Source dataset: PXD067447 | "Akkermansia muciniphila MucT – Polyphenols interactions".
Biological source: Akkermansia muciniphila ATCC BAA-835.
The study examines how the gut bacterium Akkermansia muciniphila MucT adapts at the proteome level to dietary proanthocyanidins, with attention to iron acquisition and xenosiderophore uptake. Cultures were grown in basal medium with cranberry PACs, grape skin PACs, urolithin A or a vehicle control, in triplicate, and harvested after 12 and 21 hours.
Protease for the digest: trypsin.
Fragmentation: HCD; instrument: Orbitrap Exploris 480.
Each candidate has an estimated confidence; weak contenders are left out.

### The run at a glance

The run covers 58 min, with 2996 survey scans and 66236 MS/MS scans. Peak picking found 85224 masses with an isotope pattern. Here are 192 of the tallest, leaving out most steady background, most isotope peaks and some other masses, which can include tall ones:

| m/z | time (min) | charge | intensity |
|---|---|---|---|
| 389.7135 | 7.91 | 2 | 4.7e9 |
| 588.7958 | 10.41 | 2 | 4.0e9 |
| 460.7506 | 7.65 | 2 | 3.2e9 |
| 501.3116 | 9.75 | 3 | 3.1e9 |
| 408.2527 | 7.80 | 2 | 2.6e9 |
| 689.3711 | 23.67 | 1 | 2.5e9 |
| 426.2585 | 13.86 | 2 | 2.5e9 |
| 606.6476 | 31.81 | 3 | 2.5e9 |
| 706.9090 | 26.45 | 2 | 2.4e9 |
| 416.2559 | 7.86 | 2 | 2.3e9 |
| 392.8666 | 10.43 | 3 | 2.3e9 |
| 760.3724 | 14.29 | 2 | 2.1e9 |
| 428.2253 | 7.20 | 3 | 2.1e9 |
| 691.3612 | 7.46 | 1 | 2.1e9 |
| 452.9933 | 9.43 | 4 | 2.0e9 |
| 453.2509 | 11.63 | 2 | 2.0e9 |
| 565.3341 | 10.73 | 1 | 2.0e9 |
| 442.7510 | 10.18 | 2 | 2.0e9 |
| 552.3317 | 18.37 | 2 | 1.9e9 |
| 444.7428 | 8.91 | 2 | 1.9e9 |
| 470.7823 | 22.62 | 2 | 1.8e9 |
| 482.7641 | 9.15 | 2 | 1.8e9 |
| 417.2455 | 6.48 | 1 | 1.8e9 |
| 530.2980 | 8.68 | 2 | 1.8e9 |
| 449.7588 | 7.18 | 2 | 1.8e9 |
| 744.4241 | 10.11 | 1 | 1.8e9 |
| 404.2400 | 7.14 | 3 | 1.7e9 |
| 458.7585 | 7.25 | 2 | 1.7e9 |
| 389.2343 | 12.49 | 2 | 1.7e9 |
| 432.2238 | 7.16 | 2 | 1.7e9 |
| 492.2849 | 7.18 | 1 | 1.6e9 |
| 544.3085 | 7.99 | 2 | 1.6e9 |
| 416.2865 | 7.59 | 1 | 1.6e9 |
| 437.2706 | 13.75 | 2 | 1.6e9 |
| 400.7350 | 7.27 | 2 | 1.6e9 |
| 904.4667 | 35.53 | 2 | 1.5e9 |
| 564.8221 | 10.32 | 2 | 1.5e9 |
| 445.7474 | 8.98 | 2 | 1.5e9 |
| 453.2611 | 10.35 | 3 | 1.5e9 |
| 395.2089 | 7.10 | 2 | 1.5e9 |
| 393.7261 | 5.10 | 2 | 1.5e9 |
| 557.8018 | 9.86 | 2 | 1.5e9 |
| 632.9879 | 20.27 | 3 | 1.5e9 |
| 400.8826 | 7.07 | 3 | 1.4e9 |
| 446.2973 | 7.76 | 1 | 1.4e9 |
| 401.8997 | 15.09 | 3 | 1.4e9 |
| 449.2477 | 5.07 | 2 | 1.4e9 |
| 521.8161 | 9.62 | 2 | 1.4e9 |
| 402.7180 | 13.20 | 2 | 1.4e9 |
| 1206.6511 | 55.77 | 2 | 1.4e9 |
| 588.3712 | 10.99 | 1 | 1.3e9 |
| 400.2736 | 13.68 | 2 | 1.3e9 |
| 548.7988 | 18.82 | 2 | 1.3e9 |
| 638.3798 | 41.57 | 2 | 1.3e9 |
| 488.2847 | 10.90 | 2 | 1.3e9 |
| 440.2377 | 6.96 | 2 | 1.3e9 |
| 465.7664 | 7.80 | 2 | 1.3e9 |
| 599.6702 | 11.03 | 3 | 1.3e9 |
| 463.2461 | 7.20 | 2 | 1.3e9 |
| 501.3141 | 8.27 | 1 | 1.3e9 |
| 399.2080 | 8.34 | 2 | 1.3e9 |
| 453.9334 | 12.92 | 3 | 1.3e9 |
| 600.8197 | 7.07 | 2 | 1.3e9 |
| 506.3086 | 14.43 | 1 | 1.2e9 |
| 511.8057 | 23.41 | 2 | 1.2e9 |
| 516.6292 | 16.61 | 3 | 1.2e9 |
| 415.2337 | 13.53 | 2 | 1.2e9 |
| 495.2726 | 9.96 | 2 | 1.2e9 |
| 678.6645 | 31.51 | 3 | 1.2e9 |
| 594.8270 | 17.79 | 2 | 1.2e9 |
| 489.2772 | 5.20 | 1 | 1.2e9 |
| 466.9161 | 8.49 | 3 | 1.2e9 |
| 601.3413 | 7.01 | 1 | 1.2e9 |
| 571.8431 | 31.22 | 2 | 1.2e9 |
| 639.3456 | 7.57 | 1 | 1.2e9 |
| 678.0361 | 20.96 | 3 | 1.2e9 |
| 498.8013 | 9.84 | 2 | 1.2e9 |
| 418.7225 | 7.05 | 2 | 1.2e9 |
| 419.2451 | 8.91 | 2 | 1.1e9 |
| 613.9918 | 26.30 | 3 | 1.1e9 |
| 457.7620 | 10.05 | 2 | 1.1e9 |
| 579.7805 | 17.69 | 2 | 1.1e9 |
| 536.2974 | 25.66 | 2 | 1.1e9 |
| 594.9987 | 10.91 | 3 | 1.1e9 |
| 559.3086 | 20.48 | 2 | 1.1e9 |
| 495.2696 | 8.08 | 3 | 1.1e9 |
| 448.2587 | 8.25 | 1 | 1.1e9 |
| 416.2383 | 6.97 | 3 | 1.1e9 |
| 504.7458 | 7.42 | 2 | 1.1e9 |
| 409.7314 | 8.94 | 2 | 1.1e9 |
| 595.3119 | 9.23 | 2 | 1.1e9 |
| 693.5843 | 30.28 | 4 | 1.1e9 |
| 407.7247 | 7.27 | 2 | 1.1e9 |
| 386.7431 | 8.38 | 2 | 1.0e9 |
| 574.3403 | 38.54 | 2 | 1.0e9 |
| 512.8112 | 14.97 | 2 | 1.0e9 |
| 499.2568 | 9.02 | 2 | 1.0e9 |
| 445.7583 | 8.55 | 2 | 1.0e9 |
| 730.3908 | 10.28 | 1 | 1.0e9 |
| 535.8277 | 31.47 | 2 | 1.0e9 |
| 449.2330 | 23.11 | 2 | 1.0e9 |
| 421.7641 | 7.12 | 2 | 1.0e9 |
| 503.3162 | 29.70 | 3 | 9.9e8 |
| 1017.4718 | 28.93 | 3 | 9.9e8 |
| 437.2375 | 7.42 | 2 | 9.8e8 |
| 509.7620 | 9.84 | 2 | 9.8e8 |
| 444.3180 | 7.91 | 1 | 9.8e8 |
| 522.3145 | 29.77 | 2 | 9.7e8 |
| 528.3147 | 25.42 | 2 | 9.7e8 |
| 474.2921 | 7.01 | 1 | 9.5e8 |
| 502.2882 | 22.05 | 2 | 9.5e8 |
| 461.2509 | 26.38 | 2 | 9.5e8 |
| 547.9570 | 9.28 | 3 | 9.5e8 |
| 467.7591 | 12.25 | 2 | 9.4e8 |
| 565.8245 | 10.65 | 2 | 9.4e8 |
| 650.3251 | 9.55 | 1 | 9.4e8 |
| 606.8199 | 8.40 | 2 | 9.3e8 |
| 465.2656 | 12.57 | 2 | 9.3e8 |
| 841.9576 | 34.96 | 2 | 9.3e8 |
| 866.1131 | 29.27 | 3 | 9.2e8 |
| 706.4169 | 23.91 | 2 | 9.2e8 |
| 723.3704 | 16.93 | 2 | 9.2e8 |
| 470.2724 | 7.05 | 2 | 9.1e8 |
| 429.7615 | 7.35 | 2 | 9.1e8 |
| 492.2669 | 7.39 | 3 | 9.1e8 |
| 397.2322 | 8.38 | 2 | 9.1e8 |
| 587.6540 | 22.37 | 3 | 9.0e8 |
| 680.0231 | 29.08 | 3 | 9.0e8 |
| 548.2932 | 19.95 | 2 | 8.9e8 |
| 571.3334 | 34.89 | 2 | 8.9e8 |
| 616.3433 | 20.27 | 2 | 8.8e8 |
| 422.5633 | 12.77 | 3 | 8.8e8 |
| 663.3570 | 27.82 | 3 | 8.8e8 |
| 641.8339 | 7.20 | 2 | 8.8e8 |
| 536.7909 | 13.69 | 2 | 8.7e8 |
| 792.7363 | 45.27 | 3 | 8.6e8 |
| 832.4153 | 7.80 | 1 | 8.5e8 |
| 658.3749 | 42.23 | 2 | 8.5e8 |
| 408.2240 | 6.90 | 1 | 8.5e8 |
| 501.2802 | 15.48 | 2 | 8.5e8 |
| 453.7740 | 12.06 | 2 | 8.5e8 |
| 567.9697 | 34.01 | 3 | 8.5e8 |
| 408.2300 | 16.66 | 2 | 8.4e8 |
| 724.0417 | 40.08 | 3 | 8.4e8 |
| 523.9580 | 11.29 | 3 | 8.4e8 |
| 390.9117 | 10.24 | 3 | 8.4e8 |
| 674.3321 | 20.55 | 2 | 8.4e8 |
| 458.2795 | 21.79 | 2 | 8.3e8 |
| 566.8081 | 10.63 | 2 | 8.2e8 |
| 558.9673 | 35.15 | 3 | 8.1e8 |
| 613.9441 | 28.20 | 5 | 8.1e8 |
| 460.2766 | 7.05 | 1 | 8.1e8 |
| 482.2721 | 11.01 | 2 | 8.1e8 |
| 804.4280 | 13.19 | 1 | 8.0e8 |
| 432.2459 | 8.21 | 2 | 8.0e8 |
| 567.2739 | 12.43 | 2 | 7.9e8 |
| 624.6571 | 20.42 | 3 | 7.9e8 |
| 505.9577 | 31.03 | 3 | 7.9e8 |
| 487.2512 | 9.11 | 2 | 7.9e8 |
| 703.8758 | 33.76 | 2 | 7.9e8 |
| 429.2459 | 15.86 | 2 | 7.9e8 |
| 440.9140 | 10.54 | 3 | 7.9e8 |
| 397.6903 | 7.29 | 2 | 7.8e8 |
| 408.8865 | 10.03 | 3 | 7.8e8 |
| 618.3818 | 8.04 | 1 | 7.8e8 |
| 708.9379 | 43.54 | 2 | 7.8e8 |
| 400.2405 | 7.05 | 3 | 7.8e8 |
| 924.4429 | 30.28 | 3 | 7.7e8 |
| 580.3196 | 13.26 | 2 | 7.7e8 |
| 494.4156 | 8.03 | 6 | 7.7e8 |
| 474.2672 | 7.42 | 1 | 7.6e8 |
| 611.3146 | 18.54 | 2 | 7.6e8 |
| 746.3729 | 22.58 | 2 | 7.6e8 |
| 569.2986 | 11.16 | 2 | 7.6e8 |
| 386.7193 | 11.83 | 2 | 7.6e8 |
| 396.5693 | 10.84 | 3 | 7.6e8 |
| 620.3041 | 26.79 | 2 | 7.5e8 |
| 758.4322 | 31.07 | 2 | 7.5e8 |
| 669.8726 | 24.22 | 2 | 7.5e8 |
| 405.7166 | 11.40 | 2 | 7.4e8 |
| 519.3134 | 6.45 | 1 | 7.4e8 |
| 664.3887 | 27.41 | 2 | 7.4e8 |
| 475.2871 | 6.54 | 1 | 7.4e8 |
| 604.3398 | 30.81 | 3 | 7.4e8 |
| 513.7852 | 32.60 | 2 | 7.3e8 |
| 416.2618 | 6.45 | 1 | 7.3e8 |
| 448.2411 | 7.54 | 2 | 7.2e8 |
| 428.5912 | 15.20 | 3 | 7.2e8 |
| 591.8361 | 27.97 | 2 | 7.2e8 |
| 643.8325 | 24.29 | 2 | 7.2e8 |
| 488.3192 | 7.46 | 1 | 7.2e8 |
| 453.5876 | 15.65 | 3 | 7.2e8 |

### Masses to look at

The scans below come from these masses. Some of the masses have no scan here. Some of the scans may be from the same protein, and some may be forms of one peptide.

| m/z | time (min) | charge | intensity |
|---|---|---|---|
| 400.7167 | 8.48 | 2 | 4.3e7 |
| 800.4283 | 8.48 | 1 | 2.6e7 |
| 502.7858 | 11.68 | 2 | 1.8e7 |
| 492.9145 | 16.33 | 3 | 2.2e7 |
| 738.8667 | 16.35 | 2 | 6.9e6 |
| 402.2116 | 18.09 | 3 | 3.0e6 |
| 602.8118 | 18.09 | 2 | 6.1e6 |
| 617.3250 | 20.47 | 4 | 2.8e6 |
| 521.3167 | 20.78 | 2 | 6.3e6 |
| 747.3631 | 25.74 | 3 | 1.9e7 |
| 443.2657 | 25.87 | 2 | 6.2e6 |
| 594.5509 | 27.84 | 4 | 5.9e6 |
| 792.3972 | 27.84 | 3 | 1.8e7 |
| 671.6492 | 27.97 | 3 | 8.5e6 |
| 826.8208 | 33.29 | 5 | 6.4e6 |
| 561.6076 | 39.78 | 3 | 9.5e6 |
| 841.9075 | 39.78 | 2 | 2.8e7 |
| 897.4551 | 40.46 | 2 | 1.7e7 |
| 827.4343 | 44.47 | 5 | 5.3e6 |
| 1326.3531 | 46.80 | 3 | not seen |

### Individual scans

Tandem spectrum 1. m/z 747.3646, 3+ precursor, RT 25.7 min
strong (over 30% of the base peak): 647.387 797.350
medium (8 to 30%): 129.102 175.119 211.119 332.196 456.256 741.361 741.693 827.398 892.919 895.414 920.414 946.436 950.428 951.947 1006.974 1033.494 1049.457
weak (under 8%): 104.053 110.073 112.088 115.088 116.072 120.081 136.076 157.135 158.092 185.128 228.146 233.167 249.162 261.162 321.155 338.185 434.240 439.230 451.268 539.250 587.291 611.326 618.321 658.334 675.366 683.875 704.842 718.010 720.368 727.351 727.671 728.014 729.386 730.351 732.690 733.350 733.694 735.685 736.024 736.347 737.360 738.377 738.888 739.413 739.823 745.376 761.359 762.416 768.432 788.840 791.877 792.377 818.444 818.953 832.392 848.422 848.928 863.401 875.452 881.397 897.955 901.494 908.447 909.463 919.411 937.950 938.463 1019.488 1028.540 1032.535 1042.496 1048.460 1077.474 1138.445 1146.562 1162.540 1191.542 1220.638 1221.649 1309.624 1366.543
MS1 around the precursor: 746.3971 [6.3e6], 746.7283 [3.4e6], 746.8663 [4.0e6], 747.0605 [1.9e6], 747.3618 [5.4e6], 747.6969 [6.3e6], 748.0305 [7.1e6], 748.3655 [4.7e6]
First choice: ARIDMASSNMNMRDPVLYR
Confidence: 99%
Source protein: Glutamine--tRNA ligase (glnS, B2UNE7)
Fragment annotation: 797.35 b14++ | 647.39 y5 | 892.92 y15++ | 456.26 b4 | 175.12 y1 | 1006.97 y17++ | 741.69 p-NH3+++ | 951.95 b17++ | 211.12 b2-NH3 | 1033.49 b18++ | 950.43 y16++ | 895.41 b16++ | 741.36 p-H2O+++ | 827.40 y14++ | 946.44 b9 | 136.08 Imm-Y | 104.05 Imm-M | 792.38 y13++ isotope | 321.16 y2-NH3 | 762.42 y6 | 791.88 y13++ | 228.15 b2 | 901.49 y7-NH3 | 745.38 b7 | 739.82 b13++ | 439.23 b4-NH3 | 1146.56 y9-NH3 | 727.35 b7-H2O | 451.27 y3 | 658.33 b6 | 434.24 y3-NH3 | 158.09 y1-NH3 | 1191.54 b11 | 832.39 b8 | 1077.47 b10 | 587.29 b5 | 1032.54 y8-NH3 | 539.25 b10++ | 338.19 y2 | 788.84 b14-NH3++ | 112.09 Imm-R-NH3 | 704.84 y11++

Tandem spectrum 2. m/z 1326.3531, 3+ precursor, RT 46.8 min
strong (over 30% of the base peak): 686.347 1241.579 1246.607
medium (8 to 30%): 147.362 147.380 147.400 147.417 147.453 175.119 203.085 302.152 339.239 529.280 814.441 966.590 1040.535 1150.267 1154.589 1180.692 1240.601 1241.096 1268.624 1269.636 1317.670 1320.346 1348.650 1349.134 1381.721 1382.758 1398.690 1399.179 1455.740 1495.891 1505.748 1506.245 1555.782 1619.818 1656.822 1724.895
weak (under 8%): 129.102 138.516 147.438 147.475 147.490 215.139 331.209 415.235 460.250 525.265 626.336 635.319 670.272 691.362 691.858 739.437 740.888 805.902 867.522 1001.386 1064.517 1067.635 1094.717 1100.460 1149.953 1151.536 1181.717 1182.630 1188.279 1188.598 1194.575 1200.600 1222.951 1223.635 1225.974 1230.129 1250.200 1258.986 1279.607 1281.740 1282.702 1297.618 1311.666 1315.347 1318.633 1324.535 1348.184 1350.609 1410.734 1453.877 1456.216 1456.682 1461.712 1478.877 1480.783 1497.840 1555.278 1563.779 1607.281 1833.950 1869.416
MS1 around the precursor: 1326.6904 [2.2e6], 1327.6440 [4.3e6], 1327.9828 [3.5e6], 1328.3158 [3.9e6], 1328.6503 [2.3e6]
First choice: MAVLNPLKVTITTLPEN[Deamidated]AEEMAEVLNNPEKPEEGVR
Confidence: 80%
Source protein: Glutamine--tRNA ligase (glnS, B2UNE7), if the peptide is right
Fragment annotation: 686.35 y6 | 1241.58 y22++ | 1555.78 y28++ | 1506.25 y27++ | 1040.54 y9 | 1399.18 y25++ | 1724.90 y31++ | 966.59 b9 | 1241.10 b23-NH3++ isotope | 1269.64 y11 isotope | 1495.89 b14 | 302.15 b3 | 529.28 b5 | 1268.62 y11 | 339.24 int(PLK) | 1381.72 y12 | 1348.65 y24++ | 1154.59 y10 | 1180.69 b11 | 814.44 y7 | 175.12 y1 | 1619.82 y29++ | 1320.35 p-H2O+++ | 1240.60 b23-NH3++ | 203.09 b2 | 867.52 b8 | 460.25 y4 | 1281.74 b12 | 331.21 y3 | 1258.99 y34+++ | 691.86 y12++ isotope | 1480.78 y13 | 739.44 b14-H2O++ | 1067.64 b10 | 626.34 b6 | 740.89 y13++ | 215.14 int(TI) | 691.36 y12++ | 415.24 b4 | 1225.97 y33+++ | 1478.88 b14-NH3

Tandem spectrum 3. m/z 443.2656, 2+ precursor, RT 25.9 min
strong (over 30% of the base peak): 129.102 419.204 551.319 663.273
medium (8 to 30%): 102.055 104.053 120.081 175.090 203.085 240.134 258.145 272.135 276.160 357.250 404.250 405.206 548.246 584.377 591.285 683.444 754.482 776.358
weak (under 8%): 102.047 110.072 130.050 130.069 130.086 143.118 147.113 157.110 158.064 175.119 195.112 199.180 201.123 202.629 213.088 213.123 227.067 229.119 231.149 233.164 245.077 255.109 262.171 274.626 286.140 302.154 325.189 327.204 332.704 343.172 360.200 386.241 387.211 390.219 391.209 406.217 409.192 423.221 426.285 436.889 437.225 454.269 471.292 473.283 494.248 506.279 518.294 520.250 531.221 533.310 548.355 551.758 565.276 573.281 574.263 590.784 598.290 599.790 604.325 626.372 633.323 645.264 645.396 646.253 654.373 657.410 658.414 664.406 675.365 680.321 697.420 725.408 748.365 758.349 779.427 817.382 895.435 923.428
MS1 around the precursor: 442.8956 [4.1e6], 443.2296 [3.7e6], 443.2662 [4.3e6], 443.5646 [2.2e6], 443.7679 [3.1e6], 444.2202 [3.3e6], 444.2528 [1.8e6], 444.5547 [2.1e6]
First choice: MAVLNPLK
Confidence: 99%
Source protein: Glutamine--tRNA ligase (glnS, B2UNE7)
Fragment annotation: 129.10 y1-H2O | 754.48 y7 | 683.44 y6 | 104.05 Imm-M | 357.25 y3 | 175.09 a2 | 203.09 b2 | 584.38 y5 | 147.11 y1 | 130.09 y1-NH3 | 471.29 y4 | 302.15 b3 | 454.27 y4-NH3
Probable co-eluting peptide: RDFEDIFKEK, charge 3, m/z 442.90; its peaks: 272.14 b2 | 404.25 y3 | 419.20 b3 | 548.25 b4 | 551.32 y4 | 663.27 b5 | 664.41 y5 | 776.36 b6 | 779.43 y6 | 923.43 b7

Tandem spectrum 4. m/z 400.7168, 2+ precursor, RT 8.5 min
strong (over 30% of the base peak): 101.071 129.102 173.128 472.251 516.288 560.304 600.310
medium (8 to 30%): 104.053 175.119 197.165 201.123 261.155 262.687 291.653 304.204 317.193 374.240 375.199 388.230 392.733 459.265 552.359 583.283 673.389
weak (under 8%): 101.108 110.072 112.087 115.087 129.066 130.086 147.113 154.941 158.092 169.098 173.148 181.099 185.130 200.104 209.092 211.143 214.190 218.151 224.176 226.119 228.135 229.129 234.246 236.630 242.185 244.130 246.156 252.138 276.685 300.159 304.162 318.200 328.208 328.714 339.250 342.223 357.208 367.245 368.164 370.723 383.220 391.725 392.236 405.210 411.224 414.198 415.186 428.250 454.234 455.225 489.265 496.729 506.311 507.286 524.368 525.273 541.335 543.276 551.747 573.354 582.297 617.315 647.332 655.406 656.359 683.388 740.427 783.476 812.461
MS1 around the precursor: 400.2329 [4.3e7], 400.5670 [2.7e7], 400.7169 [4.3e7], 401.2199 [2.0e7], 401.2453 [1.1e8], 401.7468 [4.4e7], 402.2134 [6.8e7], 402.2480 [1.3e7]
First choice: SLQPAER
Confidence: 99%
Source protein: Glutamine--tRNA ligase (glnS, B2UNE7)
Fragment annotation: 472.25 y4 | 173.13 a2 | 101.07 Imm-Q | 600.31 y5 | 291.65 y5-H2O++ | 175.12 y1 | 583.28 y5-NH3 | 201.12 b2 | 375.20 y3 | 455.23 y4-NH3 | 582.30 y5-H2O | 304.16 y2 | 158.09 y1-NH3 | 112.09 Imm-R-NH3 | 236.63 y4++
Probable co-eluting peptide: KIADLNK, charge 2, m/z 401.25; its peaks: 147.11 y1 | 242.19 b2 | 261.16 y2 | 374.24 y3 | 428.25 b4 | 489.27 y4 | 541.34 b5 | 560.30 y5 | 673.39 y6

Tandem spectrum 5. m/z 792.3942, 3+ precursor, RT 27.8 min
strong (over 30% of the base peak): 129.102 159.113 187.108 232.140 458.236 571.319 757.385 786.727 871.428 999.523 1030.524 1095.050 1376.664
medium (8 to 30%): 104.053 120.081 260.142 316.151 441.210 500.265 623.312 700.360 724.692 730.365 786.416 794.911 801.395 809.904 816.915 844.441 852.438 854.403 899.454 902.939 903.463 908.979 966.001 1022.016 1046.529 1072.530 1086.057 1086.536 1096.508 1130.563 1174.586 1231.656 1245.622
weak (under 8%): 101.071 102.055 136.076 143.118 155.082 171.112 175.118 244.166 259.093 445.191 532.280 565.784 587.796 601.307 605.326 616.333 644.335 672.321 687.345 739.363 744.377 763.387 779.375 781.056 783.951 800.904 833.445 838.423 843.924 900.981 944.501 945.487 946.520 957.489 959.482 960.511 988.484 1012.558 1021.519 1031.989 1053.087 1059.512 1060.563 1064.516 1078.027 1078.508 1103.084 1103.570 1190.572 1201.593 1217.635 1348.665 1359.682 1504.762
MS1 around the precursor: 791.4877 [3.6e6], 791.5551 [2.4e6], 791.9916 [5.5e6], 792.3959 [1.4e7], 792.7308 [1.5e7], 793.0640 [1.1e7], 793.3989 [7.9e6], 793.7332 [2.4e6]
First choice: SVEENLARFQAMKNGEIPEGR
Confidence: 90%
Source protein: Glutamine--tRNA ligase (glnS, B2UNE7)
Fragment annotation: 871.43 y8 | 159.11 a2 | 1095.05 y19++ | 757.39 y7 | 458.24 y4 | 786.73 p-NH3+++ | 187.11 b2 | 232.14 y2 | 1030.52 y18++ | 1376.66 b12 | 999.52 y9 | 571.32 y5 | 966.00 y17++ | 852.44 y15++ | 1245.62 b11 | 730.37 y19+++ | 1086.54 y19-NH3++ | 809.90 b14++ | 500.27 y9++ | 1174.59 b10 | 316.15 b3 | 908.98 y16++ | 801.40 b14-NH3++ | 899.45 b8 | 700.36 y6 | 1130.56 y10 | 623.31 b11++ | 1022.02 y18-NH3++ | 902.94 b16++ | 120.08 Imm-F | 854.40 y8-NH3 | 1072.53 b19++ | 260.14 int(MK) | 104.05 Imm-M | 441.21 y4-NH3 | 816.92 y14++ | 1046.53 b9 | 1201.59 y11 | 687.35 y18+++ | 175.12 y1 | 587.80 b10++ | 259.09 int(EE) | 957.49 y17-NH3++ | 959.48 b17++ | 565.78 y10++ | 763.39 y20+++ | 672.32 b6 | 843.92 y15-NH3++ | 601.31 y11++ | 1348.67 a12 | 1021.52 y18-H2O++ | 102.06 Imm-E | 445.19 b4 | 744.38 b13-NH3++ | 101.07 Imm-Q | 838.42 b15++ | 1217.64 a11 | 800.90 b14-H2O++ | 1504.76 b13

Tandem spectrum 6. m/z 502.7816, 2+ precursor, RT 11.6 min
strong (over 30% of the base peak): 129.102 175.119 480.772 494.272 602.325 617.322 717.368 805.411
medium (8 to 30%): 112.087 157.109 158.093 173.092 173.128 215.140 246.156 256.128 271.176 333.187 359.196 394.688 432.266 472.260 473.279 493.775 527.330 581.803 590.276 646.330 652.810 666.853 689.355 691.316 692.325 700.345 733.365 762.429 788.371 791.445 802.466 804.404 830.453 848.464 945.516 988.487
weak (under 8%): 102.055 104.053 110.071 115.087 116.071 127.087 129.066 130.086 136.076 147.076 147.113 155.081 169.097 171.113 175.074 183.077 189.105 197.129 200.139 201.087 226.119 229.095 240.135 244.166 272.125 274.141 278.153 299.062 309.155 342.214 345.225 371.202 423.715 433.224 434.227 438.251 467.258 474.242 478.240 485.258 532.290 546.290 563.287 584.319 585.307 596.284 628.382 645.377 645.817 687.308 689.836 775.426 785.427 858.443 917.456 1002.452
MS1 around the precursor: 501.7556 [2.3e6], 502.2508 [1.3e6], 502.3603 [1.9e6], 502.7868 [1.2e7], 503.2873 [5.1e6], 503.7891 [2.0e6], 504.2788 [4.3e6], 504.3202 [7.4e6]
First choice: RGYTPAAIR
Confidence: 90%
Source protein: Glutamine--tRNA ligase (glnS, B2UNE7)
Fragment annotation: 494.27 p-NH3++ | 175.12 y1 | 717.37 b7 | 848.46 y8 | 830.45 b8 | 646.33 b6 | 527.33 y5 | 271.18 y2-NH3 | 157.11 y1-H2O | 158.09 y1-NH3 | 112.09 Imm-R-NH3 | 700.35 b7-NH3 | 791.45 y7 | 478.24 b4 | 628.38 y6 | 342.21 y3-NH3 | 136.08 Imm-Y | 240.14 int(PAA)

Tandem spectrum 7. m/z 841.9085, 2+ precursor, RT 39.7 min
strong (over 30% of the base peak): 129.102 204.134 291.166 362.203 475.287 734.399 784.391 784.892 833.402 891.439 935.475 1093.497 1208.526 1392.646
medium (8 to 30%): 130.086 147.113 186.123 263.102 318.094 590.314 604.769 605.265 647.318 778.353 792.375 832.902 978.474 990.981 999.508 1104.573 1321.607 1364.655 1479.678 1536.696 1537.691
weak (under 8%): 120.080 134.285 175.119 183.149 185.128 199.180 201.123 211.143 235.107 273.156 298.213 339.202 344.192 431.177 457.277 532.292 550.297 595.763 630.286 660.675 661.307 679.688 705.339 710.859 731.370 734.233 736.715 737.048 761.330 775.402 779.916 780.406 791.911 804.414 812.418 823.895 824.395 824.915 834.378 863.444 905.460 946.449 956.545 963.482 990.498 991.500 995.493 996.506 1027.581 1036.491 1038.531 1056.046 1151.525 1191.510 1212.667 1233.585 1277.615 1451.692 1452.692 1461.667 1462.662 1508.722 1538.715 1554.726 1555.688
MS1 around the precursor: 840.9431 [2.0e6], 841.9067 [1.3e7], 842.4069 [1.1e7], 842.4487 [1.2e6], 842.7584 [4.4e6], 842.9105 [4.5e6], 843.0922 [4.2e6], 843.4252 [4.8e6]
First choice: DFIRDMISDDLASGK
Confidence: 99%
Source protein: Glutamine--tRNA ligase (glnS, B2UNE7)
Fragment annotation: 1208.53 b10 | 291.17 y3 | 204.13 y2 | 362.20 y4 | 784.89 y14++ isotope | 1392.65 b12 | 129.10 y1-H2O | 784.39 y14++ | 1093.50 b9 | 833.40 p-H2O++ isotope | 475.29 y5 | 891.44 b7 | 832.90 p-H2O++ | 147.11 y1 | 792.38 y8 | 1321.61 b11 | 590.31 y6 | 1479.68 b13 | 1364.66 a12 | 605.27 b10++ isotope | 186.12 y2-H2O | 130.09 y1-NH3 | 604.77 b10++ | 1537.69 b14 isotope | 647.32 b5 | 318.09 int(SDD) | 778.35 b6 | 263.10 b2 | 1536.70 b14 | 978.47 b8 | 1151.53 y11 | 1036.49 y10 | 235.11 a2 | 532.29 b4 | 905.46 y9 | 863.44 a7 | 1462.66 b13-NH3 | 273.16 y3-H2O | 1461.67 b13-H2O | 1452.69 a13 isotope | 705.34 y7 | 120.08 Imm-F | 1451.69 a13 | 630.29 b5-NH3 | 344.19 y4-H2O | 185.13 int(LA) | 431.18 int(ISDD) | 201.12 int(IS) | 661.31 b11++ | 595.76 b10-H2O++ | 761.33 b6-NH3 | 710.86 y13++ | 457.28 y5-H2O

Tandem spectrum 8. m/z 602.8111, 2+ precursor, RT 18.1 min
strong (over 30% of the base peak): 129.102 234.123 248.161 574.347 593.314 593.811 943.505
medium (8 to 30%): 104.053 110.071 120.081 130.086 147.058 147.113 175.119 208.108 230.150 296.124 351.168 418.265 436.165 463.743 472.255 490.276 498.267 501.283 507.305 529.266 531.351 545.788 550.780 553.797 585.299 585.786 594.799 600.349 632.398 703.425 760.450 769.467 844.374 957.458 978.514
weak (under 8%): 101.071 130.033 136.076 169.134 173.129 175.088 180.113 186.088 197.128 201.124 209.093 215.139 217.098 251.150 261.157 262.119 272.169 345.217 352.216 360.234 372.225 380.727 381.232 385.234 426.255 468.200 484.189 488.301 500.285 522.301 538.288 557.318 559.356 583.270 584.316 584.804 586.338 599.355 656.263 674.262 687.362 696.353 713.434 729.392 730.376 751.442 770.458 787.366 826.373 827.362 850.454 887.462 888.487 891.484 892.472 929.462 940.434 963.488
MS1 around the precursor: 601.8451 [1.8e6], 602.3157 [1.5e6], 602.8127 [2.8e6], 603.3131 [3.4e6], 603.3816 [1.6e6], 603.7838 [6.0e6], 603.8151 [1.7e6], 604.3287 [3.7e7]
First choice: NFC[Propionamide]HTIGITK
Confidence: 90%
Source protein: Glutamine--tRNA ligase (glnS, B2UNE7)
Fragment annotation: 593.81 p-H2O++ | 129.10 y1-H2O | 234.12 a2 | 943.51 y8 | 248.16 y2 | 147.11 y1 | 632.40 y6 | 110.07 Imm-H | 844.37 b7 | 472.26 y8++ | 418.27 y4 | 120.08 Imm-F | 545.79 y9++ | 463.74 y8-NH3++ | 130.09 y1-NH3 | 436.17 b3 | 957.46 b8 | 531.35 y5 | 230.15 y2-H2O | 385.23 y7++ | 751.44 y7-H2O | 262.12 b2 | 940.43 b8-NH3 | 656.26 b5-H2O | 215.14 int(TI) | 826.37 b7-H2O | 929.46 a8 | 197.13 int(TI-H2O)

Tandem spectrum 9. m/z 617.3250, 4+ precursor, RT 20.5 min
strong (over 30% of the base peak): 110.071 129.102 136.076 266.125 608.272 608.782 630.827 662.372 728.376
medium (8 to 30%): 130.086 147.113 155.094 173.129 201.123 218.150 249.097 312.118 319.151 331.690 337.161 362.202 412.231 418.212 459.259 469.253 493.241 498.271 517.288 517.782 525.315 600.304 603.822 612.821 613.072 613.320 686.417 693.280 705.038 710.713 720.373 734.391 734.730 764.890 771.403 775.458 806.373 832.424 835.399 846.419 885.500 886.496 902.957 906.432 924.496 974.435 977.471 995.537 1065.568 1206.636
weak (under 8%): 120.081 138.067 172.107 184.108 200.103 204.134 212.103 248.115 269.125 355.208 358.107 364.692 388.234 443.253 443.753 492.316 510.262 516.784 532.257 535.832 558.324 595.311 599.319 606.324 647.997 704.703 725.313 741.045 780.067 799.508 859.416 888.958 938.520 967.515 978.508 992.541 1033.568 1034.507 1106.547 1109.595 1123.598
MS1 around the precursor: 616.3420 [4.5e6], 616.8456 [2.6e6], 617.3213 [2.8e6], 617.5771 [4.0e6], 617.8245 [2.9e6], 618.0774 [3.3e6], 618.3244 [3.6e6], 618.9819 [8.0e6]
First choice: HQAPVTRFPPEPNGYLHIGHAK
Confidence: 99%
Source protein: Glutamine--tRNA ligase (glnS, B2UNE7)
Fragment annotation: 110.07 Imm-H | 630.83 b11++ | 266.13 b2 | 662.37 y6 | 136.08 Imm-Y | 129.10 y1-H2O | 764.89 b14++ | 613.32 p-NH3++++ isotope | 995.54 y9 | 603.82 y11++ | 525.32 y5 | 775.46 y7 | 147.11 y1 | 469.25 b8++ | 412.23 y4 | 613.07 p-NH3++++ | 331.69 y6++ | 846.42 b15++ | 734.73 y20+++ isotope | 902.96 b16++ | 337.16 b3 | 612.82 p-H2O++++ | 1065.57 y19++ | 249.10 b2-NH3 | 319.15 b3-H2O | 218.15 y2 | 130.09 y1-NH3 | 201.12 y2-NH3 | 517.78 b9++ | 710.71 y19+++ | 498.27 y9++ | 1206.64 y11 | 734.39 y20+++ | 200.10 int(QA) | 212.10 int(PN) | 510.26 b14+++ | 120.08 Imm-F | 172.11 int(QA-CO) | 388.23 y7++ | 248.12 b2-H2O | 184.11 int(PN-CO) | 648.00 b17+++ | 978.51 y9-NH3 | 355.21 y3 | 938.52 y8 | 595.31 y11-NH3++ | 967.52 y17++ | 704.70 b19+++ | 1109.60 y10 | 269.13 int(PNG)

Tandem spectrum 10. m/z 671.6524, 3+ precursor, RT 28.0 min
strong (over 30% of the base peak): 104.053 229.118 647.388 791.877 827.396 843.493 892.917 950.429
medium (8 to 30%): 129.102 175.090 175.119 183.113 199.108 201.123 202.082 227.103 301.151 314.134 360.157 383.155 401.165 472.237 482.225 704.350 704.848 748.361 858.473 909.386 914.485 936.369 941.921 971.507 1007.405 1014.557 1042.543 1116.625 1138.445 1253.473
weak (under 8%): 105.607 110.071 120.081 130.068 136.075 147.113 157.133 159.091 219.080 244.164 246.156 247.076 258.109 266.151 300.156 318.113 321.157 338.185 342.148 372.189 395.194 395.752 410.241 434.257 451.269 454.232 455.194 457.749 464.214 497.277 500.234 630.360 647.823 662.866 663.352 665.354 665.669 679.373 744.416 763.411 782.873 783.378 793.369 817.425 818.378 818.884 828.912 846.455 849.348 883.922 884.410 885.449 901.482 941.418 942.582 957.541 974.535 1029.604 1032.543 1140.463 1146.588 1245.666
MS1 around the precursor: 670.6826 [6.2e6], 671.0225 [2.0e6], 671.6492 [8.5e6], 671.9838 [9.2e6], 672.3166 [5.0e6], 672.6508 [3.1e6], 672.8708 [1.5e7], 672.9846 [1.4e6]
Relative to scan 1, this peptide measures about 227.14 Da lighter. The peaks in common include that scan's y2, y3, y5, y11++, y13++, y14++, y15++ and y16++. Moved by the same mass: scan 1's b4 to 229.12 (b2 here), b5 to 360.16 (b3 here).
First choice: IDMASSNMNMRDPVLYR
Confidence: 99%
Source protein: Glutamine--tRNA ligase (glnS, B2UNE7)
Fragment annotation: 791.88 y13++ | 827.40 y14++ | 950.43 y16++ | 647.39 y5 | 892.92 y15++ | 229.12 b2 | 104.05 Imm-M | 748.36 y12++ | 201.12 a2 | 202.08 int(SN) | 175.12 y1 | 360.16 b3 | 941.92 y16-NH3++ | 704.85 y11++ | 818.88 y14-NH3++ | 884.41 y15-NH3++ | 630.36 y5-NH3 | 783.38 y13-H2O++ isotope | 136.08 Imm-Y | 247.08 int(DM) | 941.42 y16-H2O++ | 647.82 y10++ | 321.16 y2-NH3 | 219.08 int(DM-CO) | 318.11 int(DMA) | 338.19 y2 | 782.87 y13-H2O++ | 901.48 y7-NH3 | 451.27 y3 | 342.15 b3-H2O

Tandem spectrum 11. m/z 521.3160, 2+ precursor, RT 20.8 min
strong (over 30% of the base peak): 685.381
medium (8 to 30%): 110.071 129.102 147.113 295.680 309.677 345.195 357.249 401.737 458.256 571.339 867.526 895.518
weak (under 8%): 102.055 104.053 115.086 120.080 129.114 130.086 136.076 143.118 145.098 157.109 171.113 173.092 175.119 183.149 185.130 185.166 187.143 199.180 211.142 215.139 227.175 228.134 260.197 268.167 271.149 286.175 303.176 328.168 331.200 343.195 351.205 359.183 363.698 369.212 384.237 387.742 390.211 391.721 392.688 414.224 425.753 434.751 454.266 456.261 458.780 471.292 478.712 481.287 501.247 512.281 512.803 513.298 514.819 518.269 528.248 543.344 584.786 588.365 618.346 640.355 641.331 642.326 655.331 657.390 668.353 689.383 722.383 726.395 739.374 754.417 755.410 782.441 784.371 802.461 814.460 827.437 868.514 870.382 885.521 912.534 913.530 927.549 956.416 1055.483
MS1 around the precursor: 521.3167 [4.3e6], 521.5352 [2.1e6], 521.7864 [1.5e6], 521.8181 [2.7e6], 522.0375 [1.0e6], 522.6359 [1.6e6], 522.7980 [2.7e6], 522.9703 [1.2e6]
Relative to scan 3, the neutral mass is about 156.10 Da heavier. Recurring here: that scan's y1, y3 and y4. Shifted by that mass: scan 3's b2 to 359.18 (b3 here), b3 to 458.26 (b4 here).
First choice: RMAVLNPLK
Confidence: 99%
Source protein: Glutamine--tRNA ligase (glnS, B2UNE7)
Fragment annotation: 685.38 b6 | 571.34 b5 | 147.11 y1 | 357.25 y3 | 895.52 b8 | 458.26 b4 | 129.10 y1-H2O | 867.53 a8 | 130.09 y1-NH3 | 343.20 b6++ | 143.12 int(AV-CO) | 183.15 int(PL-CO) | 657.39 a6 | 512.80 p-NH3++ | 228.13 int(LN) | 668.35 b6-NH3 | 286.18 b5++ | 391.72 b7++ | 211.14 int(PL) | 171.11 int(AV) | 260.20 y2 | 471.29 y4 | 543.34 a5 | 885.52 y8 | 359.18 b3 | 454.27 y4-NH3 | 782.44 b7 | 104.05 Imm-M | 434.75 y8-NH3++ | 129.11 a1
Probable co-eluting peptide: NRLPHALLIVGDEHQGASR, charge 4, m/z 521.54; its peaks: 175.12 y1 | 271.15 b2 | 384.24 b3 | 390.21 y4 | 481.29 b4 | 518.27 y5 | 618.35 b5 | 655.33 y6 | 689.38 b6 | 784.37 y7 | 956.42 y9 | 1055.48 y10

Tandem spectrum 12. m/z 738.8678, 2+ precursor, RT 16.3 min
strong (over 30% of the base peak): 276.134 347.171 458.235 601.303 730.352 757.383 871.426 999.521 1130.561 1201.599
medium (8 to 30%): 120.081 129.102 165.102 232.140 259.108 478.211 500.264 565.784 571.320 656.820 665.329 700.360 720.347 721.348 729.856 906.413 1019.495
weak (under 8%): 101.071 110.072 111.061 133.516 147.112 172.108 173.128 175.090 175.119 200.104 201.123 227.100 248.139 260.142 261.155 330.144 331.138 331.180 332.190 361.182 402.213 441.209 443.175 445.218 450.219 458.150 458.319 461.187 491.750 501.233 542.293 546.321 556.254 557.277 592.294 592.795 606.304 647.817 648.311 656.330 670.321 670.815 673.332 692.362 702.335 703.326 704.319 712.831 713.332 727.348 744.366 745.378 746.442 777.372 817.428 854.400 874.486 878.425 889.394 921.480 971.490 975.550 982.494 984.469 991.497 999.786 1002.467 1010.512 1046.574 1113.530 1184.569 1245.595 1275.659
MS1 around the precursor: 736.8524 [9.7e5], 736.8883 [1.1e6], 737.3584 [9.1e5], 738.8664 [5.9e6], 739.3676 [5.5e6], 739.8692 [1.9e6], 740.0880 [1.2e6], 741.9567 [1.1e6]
Against scan 5, this peptide measures about 898.44 Da lighter. Recurring here: scan 5's y7, y8, y9, y9++, y10, y10++, y11 and y11++.
First choice: FQAMKNGEIPEGR
Confidence: 99%
Source protein: Glutamine--tRNA ligase (glnS, B2UNE7)
Fragment annotation: 871.43 y8 | 347.17 b3 | 458.24 y4 | 1201.60 y11 | 999.52 y9 | 276.13 b2 | 757.38 y7 | 1130.56 y10 | 601.30 y11++ | 730.35 p-NH3++ | 120.08 Imm-F | 232.14 y2 | 571.32 y5 | 500.26 y9++ | 1019.50 b9 | 656.82 y12-NH3++ | 565.78 y10++ | 665.33 y12++ | 720.35 b6 | 729.86 p-H2O++ | 906.41 b8 | 259.11 b2-NH3 | 478.21 b4 | 700.36 y6 | 441.21 y4-NH3 | 854.40 y8-NH3 | 656.33 y12-H2O++ | 175.12 y1 | 260.14 int(MK) | 592.80 y11-NH3++ | 1184.57 y11-NH3 | 703.33 b6-NH3 | 702.34 b6-H2O | 331.18 int(AMK) | 606.30 b5 | 982.49 y9-NH3 | 330.14 b3-NH3 | 991.50 a9 | 1113.53 y10-NH3 | 1002.47 b9-NH3 | 450.22 a4 | 491.75 y9-NH3++ | 1245.60 b11 | 200.10 int(QA) | 592.29 y11-H2O++ | 361.18 y3 | 248.14 a2 | 777.37 b7 | 227.10 int(PE) | 889.39 b8-NH3 | 461.19 b4-NH3 | 101.07 Imm-Q | 557.28 y10-NH3++ | 172.11 int(QA-CO)
Probable co-eluting peptide: TVDNATQTVTIANK, charge 2, m/z 738.39; its peaks: 147.11 y1 | 201.12 b2 | 261.16 y2 | 332.19 y3 | 501.23 b5 | 546.32 y5 | 746.44 y7 | 975.55 y9 | 1275.66 y12

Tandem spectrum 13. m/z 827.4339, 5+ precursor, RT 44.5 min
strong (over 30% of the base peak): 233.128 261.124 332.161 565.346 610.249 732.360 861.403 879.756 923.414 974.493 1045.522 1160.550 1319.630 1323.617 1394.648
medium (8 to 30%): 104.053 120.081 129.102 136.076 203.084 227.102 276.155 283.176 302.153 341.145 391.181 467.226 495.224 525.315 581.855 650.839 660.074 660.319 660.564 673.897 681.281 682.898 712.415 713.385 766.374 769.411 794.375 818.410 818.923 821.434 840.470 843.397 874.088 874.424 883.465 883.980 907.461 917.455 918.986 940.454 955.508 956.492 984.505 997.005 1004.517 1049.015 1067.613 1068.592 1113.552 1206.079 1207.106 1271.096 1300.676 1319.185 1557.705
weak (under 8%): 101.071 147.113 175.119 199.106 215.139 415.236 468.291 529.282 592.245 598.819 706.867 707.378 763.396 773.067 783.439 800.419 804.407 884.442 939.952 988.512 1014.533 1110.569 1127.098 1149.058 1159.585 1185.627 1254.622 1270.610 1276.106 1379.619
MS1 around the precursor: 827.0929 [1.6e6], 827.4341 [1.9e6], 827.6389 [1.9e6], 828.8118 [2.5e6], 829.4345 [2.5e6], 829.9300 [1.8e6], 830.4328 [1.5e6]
First choice: MAVLNPLKVTITTLPENAEEMAEVLNNPEKPEEGVRR at M+1
Confidence: 50%
Lower-ranked matches: MAVLNPLKVTITTLPEN[Deamidated]AEEMAEVLNNPEKPEEGVRR (prob. 45%)
Deamidation and a 13C precursor both add about 1 Da.
Source protein: Glutamine--tRNA ligase (glnS, B2UNE7)
Fragment annotation (best match): 879.76 y23+++ | 883.47 y15++ | 1206.08 y21++ | 918.99 y16++ | 302.15 b3 | 984.51 y17++ | 769.41 y13++ | 1049.02 y18++ | 1113.55 y19++ | 203.08 b2 | 682.90 b13-H2O++ | 917.46 y24+++ | 766.37 y20+++ | 525.32 b10-H2O++ | 104.05 Imm-M | 1067.61 b10 | 581.86 b11-H2O++ | 341.15 int(PEN) | 1149.06 y20++ | 1270.61 y22++ | 598.82 y10++ | 804.41 y21+++ | 529.28 b5 | 415.24 b4 | 175.12 y1

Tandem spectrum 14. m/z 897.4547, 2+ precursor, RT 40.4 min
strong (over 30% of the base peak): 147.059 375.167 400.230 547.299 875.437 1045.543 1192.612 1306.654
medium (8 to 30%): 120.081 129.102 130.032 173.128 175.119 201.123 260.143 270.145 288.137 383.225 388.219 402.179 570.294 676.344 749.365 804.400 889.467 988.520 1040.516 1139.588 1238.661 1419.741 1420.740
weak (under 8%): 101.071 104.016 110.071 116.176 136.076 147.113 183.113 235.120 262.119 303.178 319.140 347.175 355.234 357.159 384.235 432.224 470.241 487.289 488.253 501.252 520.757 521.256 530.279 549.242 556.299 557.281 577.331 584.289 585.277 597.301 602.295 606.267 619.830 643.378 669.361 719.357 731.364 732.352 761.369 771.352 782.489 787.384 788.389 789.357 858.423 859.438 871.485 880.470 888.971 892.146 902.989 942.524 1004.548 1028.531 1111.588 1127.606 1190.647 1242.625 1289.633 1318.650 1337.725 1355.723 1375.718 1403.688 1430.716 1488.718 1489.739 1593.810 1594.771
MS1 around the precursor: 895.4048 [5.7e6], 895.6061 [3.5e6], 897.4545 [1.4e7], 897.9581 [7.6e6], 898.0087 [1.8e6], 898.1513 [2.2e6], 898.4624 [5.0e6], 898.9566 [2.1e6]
First choice: SIC[Propionamide]LNFGIAQEFPGAR
Confidence: 90%
Source protein: Glutamine--tRNA ligase (glnS, B2UNE7)
Fragment annotation: 1045.54 y10 | 875.44 y8 | 400.23 y4 | 1306.65 y12 | 1192.61 y11 | 547.30 y5 | 375.17 b3 | 804.40 y7 | 173.13 a2 | 402.18 int(C[Propionamide]LN) | 1420.74 y13 isotope | 988.52 y9 | 1419.74 y13 | 676.34 y6 | 288.14 int(IC[Propionamide]) | 260.14 int(IC[Propionamide]-CO) | 175.12 y1 | 201.12 b2 | 120.08 Imm-F | 749.37 b6 | 1289.63 y12-NH3 | 789.36 b7-NH3 | 357.16 b3-H2O | 488.25 b4 | 183.11 b2-H2O | 303.18 y3 | 262.12 int(NF) | 347.18 a3 | 432.22 int(LNFG) | 584.29 b5-H2O | 602.30 b5 | 470.24 b4-H2O | 319.14 int(NFG) | 101.07 Imm-Q

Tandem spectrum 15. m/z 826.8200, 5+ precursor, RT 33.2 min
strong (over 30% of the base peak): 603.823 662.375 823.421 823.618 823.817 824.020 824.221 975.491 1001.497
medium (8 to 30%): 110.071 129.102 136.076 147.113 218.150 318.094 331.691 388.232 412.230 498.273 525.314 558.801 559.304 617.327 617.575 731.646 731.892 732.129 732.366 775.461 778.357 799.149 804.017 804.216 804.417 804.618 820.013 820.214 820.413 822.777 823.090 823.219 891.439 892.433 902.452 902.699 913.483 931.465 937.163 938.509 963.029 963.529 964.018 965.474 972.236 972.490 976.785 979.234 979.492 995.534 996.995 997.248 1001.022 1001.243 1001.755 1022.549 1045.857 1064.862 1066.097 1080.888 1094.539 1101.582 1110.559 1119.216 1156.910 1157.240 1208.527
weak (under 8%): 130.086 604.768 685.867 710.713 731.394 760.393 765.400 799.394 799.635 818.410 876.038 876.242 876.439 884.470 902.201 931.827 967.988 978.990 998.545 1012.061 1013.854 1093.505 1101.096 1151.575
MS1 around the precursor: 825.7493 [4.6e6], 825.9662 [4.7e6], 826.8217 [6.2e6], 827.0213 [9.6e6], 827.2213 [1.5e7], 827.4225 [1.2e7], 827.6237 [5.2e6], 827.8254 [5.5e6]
Relative to scan 9, the neutral mass is about 1663.79 Da heavier. The peaks in common include that scan's y6++, y7, y7++, y8, y9, y9++, y11++ and y19+++. Moved by the same mass, divided by the ion's charge: that scan's b14+++ to 1064.86 (b29+++ here).
First choice: DFIRDMISDDLASGKHQAPVTRFPPEPNGYLHIGHAK
Confidence: 99%
Source protein: Glutamine--tRNA ligase (glnS, B2UNE7)
Fragment annotation: 823.82 p-NH3^5 2nd isotope | 823.42 p-NH3^5 | 823.62 p-NH3^5 isotope | 824.02 p-NH3^5 3rd isotope | 975.49 b26+++ | 662.38 y6 | 603.82 y11++ | 1157.24 b31+++ isotope | 1208.53 b10 | 110.07 Imm-H | 129.10 y1-H2O | 775.46 y7 | 136.08 Imm-Y | 1064.86 b29+++ | 525.31 y5 | 331.69 y6++ | 892.43 b16-H2O++ | 937.16 y26+++ | 823.22 p-H2O^5 | 891.44 b7 | 822.78 y22+++ | 913.48 y25+++ | 1119.22 b30+++ | 412.23 y4 | 218.15 y2 | 778.36 b6 | 147.11 y1 | 1156.91 b31+++ | 995.53 y9 | 388.23 y7++ | 965.47 b17++ | 938.51 y8 | 498.27 y9++ | 318.09 int(SDD) | 1045.86 b28+++ | 765.40 y14++ | 1093.51 b9 | 604.77 b10++ | 884.47 y24+++ | 1101.10 y20++ | 710.71 y19+++ | 130.09 y1-NH3

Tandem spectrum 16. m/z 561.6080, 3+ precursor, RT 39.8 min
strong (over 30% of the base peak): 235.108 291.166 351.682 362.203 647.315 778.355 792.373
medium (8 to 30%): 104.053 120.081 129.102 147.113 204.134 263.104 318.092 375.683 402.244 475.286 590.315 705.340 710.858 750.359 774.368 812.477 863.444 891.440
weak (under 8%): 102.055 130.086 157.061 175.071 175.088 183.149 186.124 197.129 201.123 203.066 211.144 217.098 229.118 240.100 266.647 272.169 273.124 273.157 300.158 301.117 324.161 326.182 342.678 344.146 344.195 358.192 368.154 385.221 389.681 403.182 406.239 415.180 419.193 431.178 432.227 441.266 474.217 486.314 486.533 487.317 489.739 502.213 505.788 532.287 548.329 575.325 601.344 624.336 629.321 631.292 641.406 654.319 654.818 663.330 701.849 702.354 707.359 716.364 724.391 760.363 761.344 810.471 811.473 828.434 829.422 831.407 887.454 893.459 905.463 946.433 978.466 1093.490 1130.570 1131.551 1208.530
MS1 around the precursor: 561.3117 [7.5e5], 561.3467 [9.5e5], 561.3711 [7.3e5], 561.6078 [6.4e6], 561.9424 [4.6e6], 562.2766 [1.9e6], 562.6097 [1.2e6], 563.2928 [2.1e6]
The same neutral mass as scan 7, in a different charge state and at about the same time. Shared peaks include that scan's y3, y4, y5, y6, y7, y8, y9 and y13++.
First choice: DFIRDMISDDLASGK
Confidence: 99%
Source protein: Glutamine--tRNA ligase (glnS, B2UNE7)
Fragment annotation: 778.36 b6 | 792.37 y8 | 647.32 b5 | 235.11 a2 | 291.17 y3 | 362.20 y4 | 710.86 y13++ | 590.32 y6 | 705.34 y7 | 750.36 a6 | 891.44 b7 | 475.29 y5 | 318.09 int(SDD) | 204.13 y2 | 120.08 Imm-F | 863.44 a7 | 129.10 y1-H2O | 774.37 y8-H2O | 104.05 Imm-M | 263.10 b2 | 147.11 y1 | 203.07 int(SD) | 532.29 b4 | 654.82 y12++ isotope | 654.32 y12++ | 1208.53 b10 | 324.16 b5++ | 431.18 int(ISDD) | 905.46 y9 | 702.35 y13-H2O++ isotope | 701.85 y13-H2O++ | 130.09 y1-NH3 | 344.20 y4-H2O | 385.22 int(IRD) | 175.07 int(SD-CO) | 344.15 int(DDL) | 201.12 int(IS) | 229.12 int(DL) | 389.68 b6++ | 978.47 b8 | 1093.49 b9 | 415.18 int(DDLA) | 186.12 y2-H2O | 300.16 int(DLA) | 489.74 b8++ | 273.16 y3-H2O | 887.45 y9-H2O | 266.65 b4++

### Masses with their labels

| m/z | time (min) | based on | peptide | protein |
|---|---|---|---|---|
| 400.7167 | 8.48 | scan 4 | SLQPAER | glnS |
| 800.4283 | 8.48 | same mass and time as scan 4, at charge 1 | SLQPAER | glnS |
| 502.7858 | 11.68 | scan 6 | RGYTPAAIR | glnS |
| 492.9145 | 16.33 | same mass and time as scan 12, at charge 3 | FQAMKNGEIPEGR | glnS |
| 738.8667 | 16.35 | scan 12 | FQAMKNGEIPEGR | glnS |
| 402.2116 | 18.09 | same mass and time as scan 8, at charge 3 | NFC[Propionamide]HTIGITK | glnS |
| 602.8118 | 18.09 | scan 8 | NFC[Propionamide]HTIGITK | glnS |
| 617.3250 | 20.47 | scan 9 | HQAPVTRFPPEPNGYLHIGHAK | glnS |
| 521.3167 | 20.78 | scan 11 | RMAVLNPLK | glnS |
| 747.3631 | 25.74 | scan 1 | ARIDMASSNMNMRDPVLYR | glnS |
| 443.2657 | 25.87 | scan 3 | MAVLNPLK | glnS |
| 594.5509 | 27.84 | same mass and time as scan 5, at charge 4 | SVEENLARFQAMKNGEIPEGR | glnS |
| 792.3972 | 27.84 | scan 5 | SVEENLARFQAMKNGEIPEGR | glnS |
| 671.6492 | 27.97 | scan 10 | IDMASSNMNMRDPVLYR | glnS |
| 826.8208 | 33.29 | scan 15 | DFIRDMISDDLASGKHQAPVTRFPPEPNGYLHIGHAK | glnS |
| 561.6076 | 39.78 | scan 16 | DFIRDMISDDLASGK | glnS |
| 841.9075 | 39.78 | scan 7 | DFIRDMISDDLASGK | glnS |
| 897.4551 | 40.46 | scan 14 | SIC[Propionamide]LNFGIAQEFPGAR | glnS |
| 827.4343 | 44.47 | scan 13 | MAVLNPLKVTITTLPENAEEMAEVLNNPEKPEEGVRR at M+1 (uncertain) | glnS |
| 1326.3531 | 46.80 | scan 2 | MAVLNPLKVTITTLPEN[Deamidated]AEEMAEVLNNPEKPEEGVR (uncertain) | glnS, if the peptide is right |

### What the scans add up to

- Scans 1, 3, 4, 5, 6, 7, 8, 9, 10, 11, 12, 13, 14, 15 and 16: 14 peptides of Glutamine--tRNA ligase (glnS, B2UNE7). These scans cover residues 2-8, 10-62, 151-171, 176-194, 301-319 and 344-381 of its 559 residues. Scan 2 may belong here too.